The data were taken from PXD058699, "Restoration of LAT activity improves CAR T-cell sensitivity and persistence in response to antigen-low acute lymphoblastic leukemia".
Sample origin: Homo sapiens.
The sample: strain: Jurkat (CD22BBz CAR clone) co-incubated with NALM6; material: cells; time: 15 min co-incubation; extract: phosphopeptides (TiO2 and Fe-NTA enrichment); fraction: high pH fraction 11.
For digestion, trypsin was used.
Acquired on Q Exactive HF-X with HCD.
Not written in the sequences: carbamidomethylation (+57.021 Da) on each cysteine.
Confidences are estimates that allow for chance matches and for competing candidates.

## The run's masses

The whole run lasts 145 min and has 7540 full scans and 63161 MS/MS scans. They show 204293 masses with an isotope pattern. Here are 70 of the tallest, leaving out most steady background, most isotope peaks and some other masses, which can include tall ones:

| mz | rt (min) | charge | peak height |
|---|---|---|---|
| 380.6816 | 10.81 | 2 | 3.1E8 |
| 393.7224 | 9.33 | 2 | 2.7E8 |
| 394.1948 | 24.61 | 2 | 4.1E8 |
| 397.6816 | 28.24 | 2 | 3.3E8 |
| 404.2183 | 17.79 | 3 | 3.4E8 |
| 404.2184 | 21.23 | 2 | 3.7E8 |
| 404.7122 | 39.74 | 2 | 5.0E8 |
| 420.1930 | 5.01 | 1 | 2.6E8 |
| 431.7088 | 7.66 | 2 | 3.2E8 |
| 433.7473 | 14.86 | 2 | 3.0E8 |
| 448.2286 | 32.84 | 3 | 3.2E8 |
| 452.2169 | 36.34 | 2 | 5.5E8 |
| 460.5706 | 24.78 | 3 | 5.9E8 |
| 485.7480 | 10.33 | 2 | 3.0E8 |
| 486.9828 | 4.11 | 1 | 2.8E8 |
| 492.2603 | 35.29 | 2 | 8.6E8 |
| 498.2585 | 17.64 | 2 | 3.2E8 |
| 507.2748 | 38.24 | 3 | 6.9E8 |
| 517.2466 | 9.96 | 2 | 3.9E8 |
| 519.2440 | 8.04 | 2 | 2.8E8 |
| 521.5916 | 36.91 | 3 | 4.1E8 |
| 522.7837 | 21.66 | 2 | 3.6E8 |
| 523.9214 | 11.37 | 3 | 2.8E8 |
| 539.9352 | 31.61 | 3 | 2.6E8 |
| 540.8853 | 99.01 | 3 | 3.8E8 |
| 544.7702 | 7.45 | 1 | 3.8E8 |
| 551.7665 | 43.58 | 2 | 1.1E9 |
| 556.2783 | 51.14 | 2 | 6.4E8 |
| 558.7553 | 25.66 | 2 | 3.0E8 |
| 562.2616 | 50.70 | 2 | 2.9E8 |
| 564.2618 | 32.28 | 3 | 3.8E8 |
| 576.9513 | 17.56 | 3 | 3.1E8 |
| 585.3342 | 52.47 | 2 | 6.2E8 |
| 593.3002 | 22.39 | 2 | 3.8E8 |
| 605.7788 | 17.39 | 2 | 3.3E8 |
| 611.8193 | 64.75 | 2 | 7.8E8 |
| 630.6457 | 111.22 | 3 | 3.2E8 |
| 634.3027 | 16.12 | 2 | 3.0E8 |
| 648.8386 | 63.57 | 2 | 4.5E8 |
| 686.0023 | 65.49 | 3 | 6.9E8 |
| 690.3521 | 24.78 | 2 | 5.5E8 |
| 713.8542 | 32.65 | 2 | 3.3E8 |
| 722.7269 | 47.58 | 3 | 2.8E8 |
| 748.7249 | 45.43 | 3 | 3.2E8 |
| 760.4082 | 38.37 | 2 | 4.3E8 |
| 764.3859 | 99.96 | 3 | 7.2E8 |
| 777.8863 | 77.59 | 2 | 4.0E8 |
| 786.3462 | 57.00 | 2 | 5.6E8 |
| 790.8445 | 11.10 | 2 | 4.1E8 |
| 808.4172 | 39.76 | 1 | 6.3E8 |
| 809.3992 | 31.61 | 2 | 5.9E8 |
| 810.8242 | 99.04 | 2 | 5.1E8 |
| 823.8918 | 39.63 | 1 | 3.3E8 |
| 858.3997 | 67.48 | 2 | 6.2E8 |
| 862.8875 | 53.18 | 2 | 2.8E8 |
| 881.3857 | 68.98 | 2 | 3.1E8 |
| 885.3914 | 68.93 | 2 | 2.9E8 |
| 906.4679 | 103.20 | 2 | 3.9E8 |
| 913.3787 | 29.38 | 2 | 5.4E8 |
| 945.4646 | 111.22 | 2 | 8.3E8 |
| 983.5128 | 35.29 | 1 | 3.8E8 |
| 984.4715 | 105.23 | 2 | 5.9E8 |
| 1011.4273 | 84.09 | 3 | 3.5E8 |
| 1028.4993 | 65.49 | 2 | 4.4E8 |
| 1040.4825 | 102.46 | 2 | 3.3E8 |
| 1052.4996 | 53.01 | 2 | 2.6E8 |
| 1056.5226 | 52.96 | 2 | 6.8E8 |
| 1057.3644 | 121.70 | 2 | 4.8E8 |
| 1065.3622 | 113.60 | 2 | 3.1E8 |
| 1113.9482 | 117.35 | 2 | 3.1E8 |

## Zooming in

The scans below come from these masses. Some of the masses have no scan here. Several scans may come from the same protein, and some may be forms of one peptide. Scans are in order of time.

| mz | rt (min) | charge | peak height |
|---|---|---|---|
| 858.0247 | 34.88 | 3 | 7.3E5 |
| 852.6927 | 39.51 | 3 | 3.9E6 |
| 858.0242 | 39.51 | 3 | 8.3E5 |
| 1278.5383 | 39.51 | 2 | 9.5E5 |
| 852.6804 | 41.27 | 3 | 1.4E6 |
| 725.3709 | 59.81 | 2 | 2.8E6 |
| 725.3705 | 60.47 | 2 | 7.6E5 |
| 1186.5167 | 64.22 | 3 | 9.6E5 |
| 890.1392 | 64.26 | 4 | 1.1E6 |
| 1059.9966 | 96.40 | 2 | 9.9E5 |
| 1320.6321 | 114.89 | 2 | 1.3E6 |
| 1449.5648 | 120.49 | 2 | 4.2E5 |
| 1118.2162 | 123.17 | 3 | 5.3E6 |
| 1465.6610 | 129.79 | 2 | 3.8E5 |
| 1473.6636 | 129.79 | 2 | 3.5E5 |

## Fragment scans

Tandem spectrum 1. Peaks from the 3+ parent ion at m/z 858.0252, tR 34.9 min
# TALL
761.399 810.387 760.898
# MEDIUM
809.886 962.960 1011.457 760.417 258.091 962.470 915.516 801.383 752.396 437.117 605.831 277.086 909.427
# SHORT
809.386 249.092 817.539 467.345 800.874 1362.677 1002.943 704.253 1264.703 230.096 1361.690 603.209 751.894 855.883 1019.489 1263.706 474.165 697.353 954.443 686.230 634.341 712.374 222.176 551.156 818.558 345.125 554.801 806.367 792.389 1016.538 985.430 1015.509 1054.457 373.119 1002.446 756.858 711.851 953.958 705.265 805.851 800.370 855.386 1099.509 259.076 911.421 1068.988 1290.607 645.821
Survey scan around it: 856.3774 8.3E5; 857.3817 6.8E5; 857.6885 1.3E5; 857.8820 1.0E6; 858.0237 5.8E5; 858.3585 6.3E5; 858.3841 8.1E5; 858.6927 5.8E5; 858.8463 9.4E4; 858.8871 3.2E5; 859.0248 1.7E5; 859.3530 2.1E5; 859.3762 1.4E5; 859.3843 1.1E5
Ranking:
1) M(+15.99)ECNPSQVNGSR(+6.02)NS(+79.97)PDECSVAK(+4.03): medium
2) M(+15.99)ECNPSQVNGS(+79.97)R(+6.02)NSPDECSVAK(+4.03): very low
Same sequence; the site is what is uncertain.
Source protein: Transcriptional regulator ERG (ERG, P11308)
Fragment ions for the leading candidate: y_2 (222.176); a_2 (249.092); b_2-H2O (259.076); b_2 (277.086); b_3-CH4SO (373.119); b_3 (437.117); b_4 (551.156); y_6 (697.353); y_14-H3PO4²⁺ (756.858); y_14²⁺ (805.851); y_15²⁺ (855.386); y_15²⁺ iso1 (855.883); y_8 (909.427); y_18-H3PO4²⁺ (962.470); y_18-H2O²⁺ (1002.446); y_18-NH3²⁺ (1002.943); y_18²⁺ (1011.457); y_19-H3PO4²⁺ (1019.489); y_20-H3PO4²⁺ (1099.509)

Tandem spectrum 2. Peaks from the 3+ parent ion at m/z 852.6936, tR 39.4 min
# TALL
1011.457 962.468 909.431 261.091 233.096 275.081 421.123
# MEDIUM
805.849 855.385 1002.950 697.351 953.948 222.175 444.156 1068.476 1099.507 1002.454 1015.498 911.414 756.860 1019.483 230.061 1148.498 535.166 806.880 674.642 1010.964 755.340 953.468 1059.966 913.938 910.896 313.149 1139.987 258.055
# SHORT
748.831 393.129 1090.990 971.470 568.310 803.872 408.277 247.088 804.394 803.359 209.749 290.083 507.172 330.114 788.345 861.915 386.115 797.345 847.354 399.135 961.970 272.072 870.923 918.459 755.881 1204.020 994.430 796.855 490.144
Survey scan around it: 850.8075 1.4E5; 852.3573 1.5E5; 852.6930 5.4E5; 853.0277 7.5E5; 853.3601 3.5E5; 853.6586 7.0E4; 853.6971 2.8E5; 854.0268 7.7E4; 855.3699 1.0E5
Ranking:
1) MECNPSQVNGSR(+6.02)NS(+79.97)PDECSVAK(+4.03): medium
2) MECNPSQVNGS(+79.97)R(+6.02)NSPDECSVAK(+4.03): very low
Same sequence; the site is what is uncertain.
Source protein: Transcriptional regulator ERG (ERG, P11308)
Fragment ions for the leading candidate: y_2 (222.175); a_2 (233.096); int CN-CO (247.088); b_2 (261.091); int EC-H2O (272.072); int CN (275.081); int EC (290.083); int PSQ (313.149); a_3 (393.129); y_4 (408.277); b_3 (421.123); a_4 (507.172); b_4 (535.166); y_5 (568.310); y_6 (697.351); y_13²⁺ (748.831); y_14-H3PO4²⁺ (756.860); y_14²⁺ (805.849); y_15²⁺ (855.385); y_8 (909.431); y_16-NH3²⁺ (910.896); y_17-H3PO4²⁺ (913.938); y_18-H3PO4²⁺ (962.468); y_18-H2O²⁺ (1002.454); y_18-NH3²⁺ (1002.950); y_18²⁺ (1011.457); y_19-H3PO4²⁺ (1019.483); y_19-NH3²⁺ (1059.966); y_19²⁺ (1068.476); y_20-H3PO4²⁺ (1099.507); y_20-NH3²⁺ (1139.987); y_20²⁺ (1148.498); y_21-H2O²⁺ (1204.020)

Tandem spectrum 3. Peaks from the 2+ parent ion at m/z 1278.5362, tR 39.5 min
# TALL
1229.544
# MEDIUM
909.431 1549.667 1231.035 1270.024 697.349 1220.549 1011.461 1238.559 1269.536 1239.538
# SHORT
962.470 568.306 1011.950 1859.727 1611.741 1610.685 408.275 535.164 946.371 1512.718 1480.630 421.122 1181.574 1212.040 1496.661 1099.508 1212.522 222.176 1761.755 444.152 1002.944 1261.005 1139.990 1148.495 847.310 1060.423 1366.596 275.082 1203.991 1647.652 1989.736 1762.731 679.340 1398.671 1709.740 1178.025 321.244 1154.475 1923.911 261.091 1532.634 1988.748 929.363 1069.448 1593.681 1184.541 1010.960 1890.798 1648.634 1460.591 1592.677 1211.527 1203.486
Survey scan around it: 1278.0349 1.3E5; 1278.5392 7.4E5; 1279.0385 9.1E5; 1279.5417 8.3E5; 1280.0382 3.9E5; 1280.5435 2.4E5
Ranking:
1) MECNPSQVNGSR(+6.02)NS(+79.97)PDECSVAK(+4.03): high
Source protein: Transcriptional regulator ERG (ERG, P11308)
Fragment ions: y_2 (222.176); b_2 (261.091); int CN (275.082); y_3 (321.244); y_4 (408.275); b_3 (421.122); b_4 (535.164); y_5 (568.306); y_6-H2O (679.340); y_6 (697.349); b_7 (847.310); y_8 (909.431); b_8-NH3 (929.363); b_8 (946.371); y_18-H3PO4²⁺ (962.470); y_18-NH3²⁺ (1002.944); y_18²⁺ (1011.461); b_9 (1060.423); y_20-H3PO4²⁺ (1099.508); y_20-NH3²⁺ (1139.990); y_20²⁺ (1148.495); b_21-H3PO4²⁺ (1154.475); b_21²⁺ (1203.486); y_21-H2O²⁺ (1203.991); prec-H3PO4²⁺ (1229.544); prec-H2O²⁺ (1269.536); prec-NH3²⁺ (1270.024); b_12 (1366.596); y_13-H3PO4 (1398.671); b_13 (1480.630); y_13 (1496.661); y_14-H3PO4 (1512.718); b_14-H3PO4 (1549.667); y_14-H2O (1592.677); y_14-NH3 (1593.681); y_14 (1610.685); b_14 (1647.652); y_15 (1709.740); b_16-H3PO4 (1761.755); b_16 (1859.727); b_17-H3PO4 (1890.798); y_18-H3PO4 (1923.911); b_17 (1988.748); b_17 iso1 (1989.736)

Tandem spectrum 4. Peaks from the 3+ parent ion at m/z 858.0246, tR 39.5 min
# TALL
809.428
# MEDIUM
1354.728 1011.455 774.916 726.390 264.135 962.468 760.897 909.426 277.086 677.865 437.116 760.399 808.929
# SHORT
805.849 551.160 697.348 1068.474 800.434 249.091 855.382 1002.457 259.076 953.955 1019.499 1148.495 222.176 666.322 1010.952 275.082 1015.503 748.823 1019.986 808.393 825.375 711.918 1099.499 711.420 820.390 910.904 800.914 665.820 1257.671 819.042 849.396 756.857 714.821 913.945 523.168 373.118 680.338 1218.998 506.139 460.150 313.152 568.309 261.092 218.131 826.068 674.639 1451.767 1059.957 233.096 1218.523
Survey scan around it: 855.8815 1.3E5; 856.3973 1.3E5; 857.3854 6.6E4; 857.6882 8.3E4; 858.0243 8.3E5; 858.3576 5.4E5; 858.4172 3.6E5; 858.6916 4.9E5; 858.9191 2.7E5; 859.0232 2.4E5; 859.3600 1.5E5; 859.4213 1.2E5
Against scan 3, the neutral mass is about 15.99 Da heavier. Recurring here: scan 3's y_2, y_5, y_6, y_8, y_18²⁺ and y_20²⁺. Moved by the same mass: that scan's b_2 to 277.086, b_3 to 437.116, b_4 to 551.160.
Ranking:
1) M(+15.99)ECNPSQVNGSR(+6.02)NS(+79.97)PDECSVAK(+4.03): medium
2) M(+15.99)ECNPSQVNGS(+79.97)R(+6.02)NSPDECSVAK(+4.03): very low
Same sequence; the site is what is uncertain.
Source protein: Transcriptional regulator ERG (ERG, P11308)
Fragment ions for the leading candidate: y_2 (222.176); a_2 (249.091); b_2-H2O (259.076); b_2 (277.086); int PSQ (313.152); b_3-CH4SO (373.118); b_3 (437.116); a_4 (523.168); b_4 (551.160); y_5 (568.309); y_6 (697.348); b_13²⁺ (748.823); y_14-H3PO4²⁺ (756.857); y_14²⁺ (805.849); prec-H3PO4³⁺ (825.375); y_15²⁺ (855.382); y_8 (909.426); y_16-NH3²⁺ (910.904); y_17-H3PO4²⁺ (913.945); y_18-H3PO4²⁺ (962.468); y_18-H2O²⁺ (1002.457); y_18²⁺ (1011.455); y_19-H3PO4²⁺ (1019.499); y_19-NH3²⁺ (1059.957); y_19²⁺ (1068.474); y_20-H3PO4²⁺ (1099.499); y_20²⁺ (1148.495)

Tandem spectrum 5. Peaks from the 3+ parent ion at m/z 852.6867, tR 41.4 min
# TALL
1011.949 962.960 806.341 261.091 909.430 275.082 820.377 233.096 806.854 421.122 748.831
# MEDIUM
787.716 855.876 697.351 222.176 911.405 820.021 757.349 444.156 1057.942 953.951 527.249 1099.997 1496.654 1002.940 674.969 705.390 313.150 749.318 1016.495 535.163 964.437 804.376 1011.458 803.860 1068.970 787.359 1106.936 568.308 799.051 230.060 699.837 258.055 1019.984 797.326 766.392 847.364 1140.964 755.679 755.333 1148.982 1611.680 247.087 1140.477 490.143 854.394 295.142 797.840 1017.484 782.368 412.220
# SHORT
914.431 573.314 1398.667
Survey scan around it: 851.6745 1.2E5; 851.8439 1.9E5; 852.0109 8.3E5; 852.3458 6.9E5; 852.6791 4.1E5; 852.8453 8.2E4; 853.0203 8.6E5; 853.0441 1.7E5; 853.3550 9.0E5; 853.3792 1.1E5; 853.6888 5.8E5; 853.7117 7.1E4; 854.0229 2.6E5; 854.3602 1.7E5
The same neutral mass as scan 3, at another charge, but 2 min later. The peaks in common include scan 3's b_3, b_4, y_2, y_5, y_6, y_8, y_13 and y_18²⁺.
Ranking:
1) MECNPSQVNGSR(+6.02)NS(+79.97)PDECSVAK(+4.03): medium
2) MECNPSQVNGS(+79.97)R(+6.02)NSPDECSVAK(+4.03): very low
Same sequence; the site is what is uncertain.
Source protein: Transcriptional regulator ERG (ERG, P11308)
Fragment ions for the leading candidate: y_2 (222.176); a_2 (233.096); b_2 (261.091); int PSQ-H2O (295.142); int PSQ (313.150); int PSQV (412.220); b_3 (421.122); b_4 (535.163); y_5 (568.308); y_6 (697.351); y_13-H3PO4²⁺ (699.837); y_13²⁺ (748.831); y_8 (909.430); y_18-NH3²⁺ (1002.940); y_18²⁺ (1011.458); y_13-H3PO4 (1398.667); y_13 (1496.654)

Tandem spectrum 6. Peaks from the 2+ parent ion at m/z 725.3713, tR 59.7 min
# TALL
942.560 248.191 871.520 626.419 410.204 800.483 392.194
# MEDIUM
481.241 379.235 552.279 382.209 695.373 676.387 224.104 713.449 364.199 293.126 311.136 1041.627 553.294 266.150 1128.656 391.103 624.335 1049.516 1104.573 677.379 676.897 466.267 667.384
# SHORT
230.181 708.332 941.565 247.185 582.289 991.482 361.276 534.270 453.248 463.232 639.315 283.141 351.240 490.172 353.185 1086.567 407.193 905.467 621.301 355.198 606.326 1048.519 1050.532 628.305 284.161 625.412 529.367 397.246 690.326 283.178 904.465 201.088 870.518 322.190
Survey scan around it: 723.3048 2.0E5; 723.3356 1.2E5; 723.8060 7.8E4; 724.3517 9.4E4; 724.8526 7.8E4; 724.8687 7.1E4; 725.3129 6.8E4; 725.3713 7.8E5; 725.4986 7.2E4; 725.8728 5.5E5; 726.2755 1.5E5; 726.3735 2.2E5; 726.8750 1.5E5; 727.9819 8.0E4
Ranking:
1) GS(+79.97)PSVAASSPPAIPK(+4.03): high
Source protein: Zinc finger protein 592 (ZNF592, Q92610)
Fragment ions: b_3-H3PO4 (224.104); y_2-H2O (230.181); y_2 (248.191); int PPA (266.150); int PSV (284.161); b_4-H3PO4 (311.136); int SPPA (353.185); int PSVA (355.198); y_3 (361.276); int PPAI (379.235); b_4-H2O (391.103); b_5-H3PO4 (410.204); b_6-H3PO4 (481.241); b_5-H2O (490.172); y_5 (529.367); b_7-H3PO4 (552.279); y_6 (626.419); b_8-H3PO4 (639.315); prec-H3PO4²⁺ (676.387); y_7 (713.449); y_8 (800.483); y_9 (871.520); y_10 (942.560); b_12-H3PO4 (991.482); y_11 (1041.627); b_13-H3PO4 (1104.573); y_12 (1128.656)

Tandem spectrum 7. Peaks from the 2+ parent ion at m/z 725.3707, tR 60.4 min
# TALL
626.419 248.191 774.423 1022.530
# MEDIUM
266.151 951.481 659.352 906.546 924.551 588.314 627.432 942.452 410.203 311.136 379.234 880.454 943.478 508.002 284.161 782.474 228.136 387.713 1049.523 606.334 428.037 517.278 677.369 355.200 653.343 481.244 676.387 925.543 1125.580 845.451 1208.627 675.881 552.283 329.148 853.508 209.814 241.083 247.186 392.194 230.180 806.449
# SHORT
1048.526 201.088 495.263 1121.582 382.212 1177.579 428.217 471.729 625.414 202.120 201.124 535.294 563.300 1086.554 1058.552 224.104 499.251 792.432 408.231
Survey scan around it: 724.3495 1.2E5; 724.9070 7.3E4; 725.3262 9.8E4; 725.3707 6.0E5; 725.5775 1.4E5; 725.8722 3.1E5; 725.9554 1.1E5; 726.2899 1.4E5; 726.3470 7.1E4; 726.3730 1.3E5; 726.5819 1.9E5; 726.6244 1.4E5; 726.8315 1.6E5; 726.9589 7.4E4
Ranking:
1) GSPSVAASS(+79.97)PPAIPK(+4.03): medium
2) GSPSVAAS(+79.97)SPPAIPK(+4.03): very low
Same sequence; the site is what is uncertain.
Source protein: Zinc finger protein 592 (ZNF592, Q92610)
Fragment ions for the leading candidate: b_3-H2O (224.104); y_2-H2O (230.180); y_2 (248.191); int PPA (266.151); int PSV (284.161); b_4-H2O (311.136); b_4 (329.148); int PSVA (355.200); int PPAI (379.234); b_5-H2O (410.203); b_5 (428.217); b_6-H2O (481.244); b_6 (499.251); b_7-H2O (552.283); y_6 (626.419); y_13²⁺ (653.343); prec-H3PO4²⁺ (676.387); y_8-H3PO4 (782.474); y_9-H3PO4 (853.508); y_8 (880.454); y_10-H3PO4 (924.551); y_9 (951.481); y_10 (1022.530); y_11 (1121.582); y_12 (1208.627)

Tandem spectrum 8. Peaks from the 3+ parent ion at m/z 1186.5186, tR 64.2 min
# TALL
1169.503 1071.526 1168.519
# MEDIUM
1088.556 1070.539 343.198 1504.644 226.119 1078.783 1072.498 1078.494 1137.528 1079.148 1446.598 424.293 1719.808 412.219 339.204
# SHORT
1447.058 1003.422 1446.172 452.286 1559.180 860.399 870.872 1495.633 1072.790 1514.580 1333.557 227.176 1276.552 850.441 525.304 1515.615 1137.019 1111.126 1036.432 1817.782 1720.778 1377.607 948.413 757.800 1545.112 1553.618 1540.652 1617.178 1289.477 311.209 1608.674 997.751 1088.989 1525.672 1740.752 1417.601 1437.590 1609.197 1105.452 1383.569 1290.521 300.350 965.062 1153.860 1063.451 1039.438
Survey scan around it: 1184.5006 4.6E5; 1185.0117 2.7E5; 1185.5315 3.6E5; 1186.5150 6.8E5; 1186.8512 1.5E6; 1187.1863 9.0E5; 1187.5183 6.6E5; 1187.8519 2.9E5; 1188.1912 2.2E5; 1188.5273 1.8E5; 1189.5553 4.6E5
Ranking:
1) LLGPAPEDDGGHNDHSQPQASQDQDSHTLS(+79.97)PQV: fairly high
Source protein: Zinc finger protein 592 (ZNF592, Q92610)
Fragment ions: int GPA (226.119); b_2 (227.176); int LGPA (339.204); y_3 (343.198); y_4-H3PO4 (412.219); a_5 (424.293); b_5 (452.286); y_5-H3PO4 (525.304); y_8-H3PO4 (850.441); y_16-H3PO4²⁺ (860.399); b_17²⁺ (870.872); y_8 (948.413); y_9 (1063.451); y_31³⁺ (1111.126); prec-H3PO4³⁺ (1153.860); y_24-H3PO4²⁺ (1276.552); b_27²⁺ (1417.601); y_28-H3PO4²⁺ (1504.644); b_15 (1525.672); y_28-NH3²⁺ (1545.112); y_28²⁺ (1553.618); b_30-H3PO4²⁺ (1559.180); y_31-H3PO4²⁺ (1617.178); y_16-H3PO4 (1719.808); b_17 (1740.752); y_16 (1817.782)

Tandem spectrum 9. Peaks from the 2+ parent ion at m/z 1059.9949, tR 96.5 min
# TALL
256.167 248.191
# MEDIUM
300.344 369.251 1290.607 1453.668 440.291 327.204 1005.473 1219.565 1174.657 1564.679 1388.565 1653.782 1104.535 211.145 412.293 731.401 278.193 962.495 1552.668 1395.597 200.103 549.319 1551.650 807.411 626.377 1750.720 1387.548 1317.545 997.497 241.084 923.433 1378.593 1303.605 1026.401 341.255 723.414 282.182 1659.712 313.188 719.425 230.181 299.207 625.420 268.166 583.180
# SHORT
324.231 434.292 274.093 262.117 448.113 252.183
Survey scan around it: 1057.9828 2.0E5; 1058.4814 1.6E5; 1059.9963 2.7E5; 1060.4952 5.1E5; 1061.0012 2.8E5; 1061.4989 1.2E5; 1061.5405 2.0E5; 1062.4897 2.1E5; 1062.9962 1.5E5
Ranking:
1) AALLAQYADVT(+79.97)DEEDSVPK(+4.03): high
Source protein: Isoform 2 of Coiled-coil domain-containing protein 43 (CCDC43, Q96MW1-2)
Fragment ions: int AQ (200.103); y_2-H2O (230.181); y_2 (248.191); b_3 (256.167); int LAQ (313.188); a_4 (341.255); b_4 (369.251); a_5 (412.293); y_4 (434.292); b_5 (440.291); y_5 (549.319); b_7 (731.401); y_7 (807.411); y_9-H3PO4 (1005.473); y_10-H3PO4 (1104.535); y_11-H3PO4 (1219.565); y_12-H3PO4 (1290.607); y_11 (1317.545); y_12 (1388.565); y_13-H3PO4 (1453.668); y_13 (1551.650); b_14-H2O (1552.668); y_15 (1750.720)

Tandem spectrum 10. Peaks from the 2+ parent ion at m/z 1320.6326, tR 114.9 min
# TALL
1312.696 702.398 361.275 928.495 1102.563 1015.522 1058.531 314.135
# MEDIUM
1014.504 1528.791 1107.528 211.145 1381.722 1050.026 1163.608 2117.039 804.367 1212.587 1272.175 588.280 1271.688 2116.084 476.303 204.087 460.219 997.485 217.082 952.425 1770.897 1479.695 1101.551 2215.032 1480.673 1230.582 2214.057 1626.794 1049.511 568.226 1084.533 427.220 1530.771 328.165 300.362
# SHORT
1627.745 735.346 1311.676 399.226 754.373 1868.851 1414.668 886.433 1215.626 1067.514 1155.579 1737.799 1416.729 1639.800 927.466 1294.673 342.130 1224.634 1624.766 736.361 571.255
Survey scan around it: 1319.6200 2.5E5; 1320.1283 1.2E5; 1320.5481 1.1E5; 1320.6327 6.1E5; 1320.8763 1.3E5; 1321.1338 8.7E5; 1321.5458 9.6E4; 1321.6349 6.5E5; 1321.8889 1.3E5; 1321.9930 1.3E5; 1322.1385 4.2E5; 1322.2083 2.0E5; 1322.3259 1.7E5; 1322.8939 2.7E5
Ranking:
1) SEPLPTFNQFS(+79.97)PISSPEPEDPIK(+4.03): high
Source protein: Zinc finger protein 592 (ZNF592, Q92610)
Fragment ions: int PL (211.145); b_2 (217.082); b_3 (314.135); int PED (342.130); y_3 (361.275); a_4 (399.226); b_4 (427.220); int PTFN (460.219); y_4 (476.303); int PEPED (568.226); int PTFNQ (588.280); y_6 (702.398); int PTFNQF (735.346); b_7-H2O (754.373); b_8 (886.433); y_8 (928.495); y_9 (1015.522); y_19-H3PO4²⁺ (1058.531); y_10 (1102.563); y_19²⁺ (1107.528); y_21-H3PO4²⁺ (1163.608); y_21²⁺ (1212.587); b_11-H3PO4 (1230.582); y_12 (1312.696); y_13-H3PO4 (1381.722); y_13 (1479.695); y_14-H3PO4 (1528.791); y_15-NH3 (1737.799); y_16-H3PO4 (1770.897); y_16 (1868.851)

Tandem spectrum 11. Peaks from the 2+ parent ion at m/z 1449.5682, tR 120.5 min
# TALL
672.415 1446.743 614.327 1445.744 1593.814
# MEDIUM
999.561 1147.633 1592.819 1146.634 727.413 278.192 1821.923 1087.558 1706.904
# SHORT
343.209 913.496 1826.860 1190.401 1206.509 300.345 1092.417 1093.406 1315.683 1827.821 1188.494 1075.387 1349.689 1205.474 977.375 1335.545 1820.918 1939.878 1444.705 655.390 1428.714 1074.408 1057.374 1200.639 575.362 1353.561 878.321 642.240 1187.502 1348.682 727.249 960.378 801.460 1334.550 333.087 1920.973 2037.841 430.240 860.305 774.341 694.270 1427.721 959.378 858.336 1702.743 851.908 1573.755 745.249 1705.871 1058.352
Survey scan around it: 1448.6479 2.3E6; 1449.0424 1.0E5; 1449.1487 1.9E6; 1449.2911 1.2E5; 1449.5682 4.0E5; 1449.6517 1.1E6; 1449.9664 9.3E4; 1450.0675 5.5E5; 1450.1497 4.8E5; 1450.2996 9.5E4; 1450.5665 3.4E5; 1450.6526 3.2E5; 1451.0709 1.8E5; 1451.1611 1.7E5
Ranking:
1) EECGDT(+79.97)ALS(+79.97)SDEEDLSSWLPSSPAR: low
2) EECGDTALS(+79.97)S(+79.97)DEEDLSSWLPSSPAR: very low
3) EECGDT(+79.97)ALSS(+79.97)DEEDLSSWLPSSPAR: very low
Same sequence; the site is what is uncertain.
Source protein: Nuclear factor related to kappa-B-binding protein (NFRKB, Q6P4R8)
Fragment ions for the leading candidate: y_3 (343.209); y_4 (430.240); y_6 (614.327); y_7 (727.413); b_7-H3PO4 (745.249); b_8-H3PO4 (858.336); y_8 (913.496); y_10 (1087.558); y_11 (1200.639); y_12 (1315.683); y_13 (1444.705); y_14 (1573.755)

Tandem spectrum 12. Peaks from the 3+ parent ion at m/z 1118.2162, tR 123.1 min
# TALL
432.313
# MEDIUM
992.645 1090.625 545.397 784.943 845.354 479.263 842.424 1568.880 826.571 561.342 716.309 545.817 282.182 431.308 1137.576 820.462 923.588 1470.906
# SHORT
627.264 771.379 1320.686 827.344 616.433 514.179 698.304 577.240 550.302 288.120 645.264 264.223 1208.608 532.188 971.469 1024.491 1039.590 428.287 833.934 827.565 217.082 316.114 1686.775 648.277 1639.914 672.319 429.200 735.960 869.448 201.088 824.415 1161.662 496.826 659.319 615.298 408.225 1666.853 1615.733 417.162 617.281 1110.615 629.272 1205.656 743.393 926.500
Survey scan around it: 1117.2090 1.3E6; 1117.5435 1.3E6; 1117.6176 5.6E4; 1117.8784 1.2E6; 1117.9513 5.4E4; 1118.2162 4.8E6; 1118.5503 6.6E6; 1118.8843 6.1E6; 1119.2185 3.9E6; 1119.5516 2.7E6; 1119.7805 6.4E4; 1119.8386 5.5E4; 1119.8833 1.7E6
Ranking:
1) SEAEDLAEPLSSTEGVAPLS(+79.97)QAPS(+79.97)PLAIPAIK(+4.03): high
Source protein: Nuclear factor related to kappa-B-binding protein (NFRKB, Q6P4R8)
Fragment ions: int EA (201.088); b_2 (217.082); y_2 (264.223); int APL (282.182); b_3 (288.120); int AED (316.114); b_4 (417.162); int AEDL (429.200); y_4 (432.313); y_10-H3PO4²⁺ (496.826); b_5-H2O (514.179); b_5 (532.188); y_5 (545.397); y_10²⁺ (545.817); int PLS(+79.97)QA (577.240); int PLSSTE (615.298); y_6 (616.433); b_6-H2O (627.264); int PS(+79.97)PLAI (659.319); b_7-H2O (698.304); b_7 (716.309); y_15-H3PO4²⁺ (784.943); y_16-H3PO4²⁺ (820.462); y_8 (826.571); b_8-H2O (827.344); y_15²⁺ (833.934); b_8 (845.354); y_16²⁺ (869.448); y_10-H3PO4 (992.645); y_10 (1090.625); y_11 (1161.662); y_24-H3PO4²⁺ (1205.656); y_15-H3PO4 (1568.880); b_16 (1615.733); y_16-H3PO4 (1639.914); y_15 (1666.853); b_17 (1686.775)

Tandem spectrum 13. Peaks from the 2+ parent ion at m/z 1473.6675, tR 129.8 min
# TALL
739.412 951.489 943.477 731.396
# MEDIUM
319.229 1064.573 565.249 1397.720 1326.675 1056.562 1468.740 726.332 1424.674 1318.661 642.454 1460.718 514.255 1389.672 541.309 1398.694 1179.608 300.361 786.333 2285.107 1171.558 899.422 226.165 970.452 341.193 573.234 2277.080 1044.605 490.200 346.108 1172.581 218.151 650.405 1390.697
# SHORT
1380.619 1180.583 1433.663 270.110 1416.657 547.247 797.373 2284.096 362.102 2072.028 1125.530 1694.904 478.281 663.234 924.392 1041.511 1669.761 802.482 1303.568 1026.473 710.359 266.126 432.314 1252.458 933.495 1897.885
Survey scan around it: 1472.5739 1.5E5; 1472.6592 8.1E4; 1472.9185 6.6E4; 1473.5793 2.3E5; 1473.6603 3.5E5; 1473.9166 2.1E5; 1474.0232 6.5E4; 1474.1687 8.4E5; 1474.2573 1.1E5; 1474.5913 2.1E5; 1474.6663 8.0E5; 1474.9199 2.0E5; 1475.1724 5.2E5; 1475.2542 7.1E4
Ranking:
1) (+42.01)-GDM(+15.99)KT(+79.97)PDFDDLLAAFDIPDPTSLDAK: fairly high
Source protein: Zinc finger protein 592 (ZNF592, Q92610)
Fragment ions: y_2 (218.151); b_3 (362.102); b_4 (490.200); int PTSLD (514.255); b_5-H3PO4 (573.234); y_7 (731.396); y_9 (943.477); y_10 (1056.562); y_12 (1318.661); prec-H3PO4²⁺ (1424.674); y_14 (1460.718)

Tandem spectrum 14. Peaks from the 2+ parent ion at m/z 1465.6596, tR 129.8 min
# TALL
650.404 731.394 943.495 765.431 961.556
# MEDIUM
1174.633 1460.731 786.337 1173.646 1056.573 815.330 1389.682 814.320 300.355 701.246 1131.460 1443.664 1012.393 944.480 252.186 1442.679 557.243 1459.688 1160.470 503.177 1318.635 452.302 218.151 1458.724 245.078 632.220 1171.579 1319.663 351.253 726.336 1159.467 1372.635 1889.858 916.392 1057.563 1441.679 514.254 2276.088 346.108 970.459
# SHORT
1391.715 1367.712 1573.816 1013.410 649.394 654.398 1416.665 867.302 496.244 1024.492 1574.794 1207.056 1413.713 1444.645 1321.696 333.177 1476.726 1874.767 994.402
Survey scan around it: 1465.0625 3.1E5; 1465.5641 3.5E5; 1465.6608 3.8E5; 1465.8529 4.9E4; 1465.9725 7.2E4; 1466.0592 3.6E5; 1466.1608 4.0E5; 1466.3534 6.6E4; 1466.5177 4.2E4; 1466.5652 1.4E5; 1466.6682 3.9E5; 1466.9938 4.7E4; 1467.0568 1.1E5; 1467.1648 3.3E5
Against scan 13, the neutral mass is about 16.02 Da lighter. Recurring here: that scan's y_2, y_7, y_10, y_12 and y_14.
Ranking:
1) (+42.01)-GDMKT(+79.97)PDFDDLLAAFDIPDPTSLDAK: high
Source protein: Zinc finger protein 592 (ZNF592, Q92610)
Fragment ions: y_2 (218.151); y_3 (333.177); b_3 (346.108); int PTSLD (514.254); b_5-H3PO4 (557.243); y_7 (731.394); b_7 (867.302); b_8-H3PO4 (916.392); y_10 (1056.573); y_11 (1171.579); y_12 (1318.635); b_12-H3PO4 (1372.635); y_13 (1389.682); prec-H3PO4²⁺ (1416.665); b_13-H3PO4 (1443.664); y_14 (1460.731); y_15 (1573.816); b_16 (1874.767); b_17-H3PO4 (1889.858); y_21 (2276.088)

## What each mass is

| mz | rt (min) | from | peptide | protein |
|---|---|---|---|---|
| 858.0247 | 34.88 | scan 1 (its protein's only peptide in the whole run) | M(+15.99)ECNPSQVNGSR(+6.02)NS(+79.97)PDECSVAK(+4.03) (site uncertain) | ERG (rests on one peptide) |
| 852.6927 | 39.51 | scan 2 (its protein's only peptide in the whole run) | MECNPSQVNGSR(+6.02)NS(+79.97)PDECSVAK(+4.03) (site uncertain) | ERG (rests on one peptide) |
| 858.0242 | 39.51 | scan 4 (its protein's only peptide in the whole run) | M(+15.99)ECNPSQVNGSR(+6.02)NS(+79.97)PDECSVAK(+4.03) (site uncertain) | ERG (rests on one peptide) |
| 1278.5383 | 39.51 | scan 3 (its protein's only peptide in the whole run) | MECNPSQVNGSR(+6.02)NS(+79.97)PDECSVAK(+4.03) | ERG (rests on one peptide) |
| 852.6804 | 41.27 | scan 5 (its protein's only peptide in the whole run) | MECNPSQVNGSR(+6.02)NS(+79.97)PDECSVAK(+4.03) (site uncertain) | ERG (rests on one peptide) |
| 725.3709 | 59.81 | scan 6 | GS(+79.97)PSVAASSPPAIPK(+4.03) | ZNF592 |
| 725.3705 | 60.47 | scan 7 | GSPSVAASS(+79.97)PPAIPK(+4.03) (site uncertain) | ZNF592 |
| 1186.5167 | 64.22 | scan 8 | LLGPAPEDDGGHNDHSQPQASQDQDSHTLS(+79.97)PQV | ZNF592 |
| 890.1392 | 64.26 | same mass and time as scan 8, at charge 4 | LLGPAPEDDGGHNDHSQPQASQDQDSHTLS(+79.97)PQV | ZNF592 |
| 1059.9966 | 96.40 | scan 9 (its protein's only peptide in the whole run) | AALLAQYADVT(+79.97)DEEDSVPK(+4.03) | CCDC43 (rests on one peptide) |
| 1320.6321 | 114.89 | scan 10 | SEPLPTFNQFS(+79.97)PISSPEPEDPIK(+4.03) | ZNF592 |
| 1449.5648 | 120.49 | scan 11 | EECGDT(+79.97)ALS(+79.97)SDEEDLSSWLPSSPAR (site uncertain) | NFRKB |
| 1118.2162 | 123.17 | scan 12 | SEAEDLAEPLSSTEGVAPLS(+79.97)QAPS(+79.97)PLAIPAIK(+4.03) | NFRKB |
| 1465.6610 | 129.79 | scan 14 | (+42.01)-GDMKT(+79.97)PDFDDLLAAFDIPDPTSLDAK | ZNF592 |
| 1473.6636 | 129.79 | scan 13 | (+42.01)-GDM(+15.99)KT(+79.97)PDFDDLLAAFDIPDPTSLDAK | ZNF592 |

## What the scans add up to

- Scans 6, 7, 8, 10, 13 and 14: 4 peptides of Zinc finger protein 592 (ZNF592, Q92610). These scans cover residues 2-27, 132-154, 360-374 and 1235-1267 of its 1267 residues.
- Scans 11 and 12: 2 peptides of Nuclear factor related to kappa-B-binding protein (NFRKB, Q6P4R8). These scans cover residues 201-225 and 328-359 of its 1299 residues.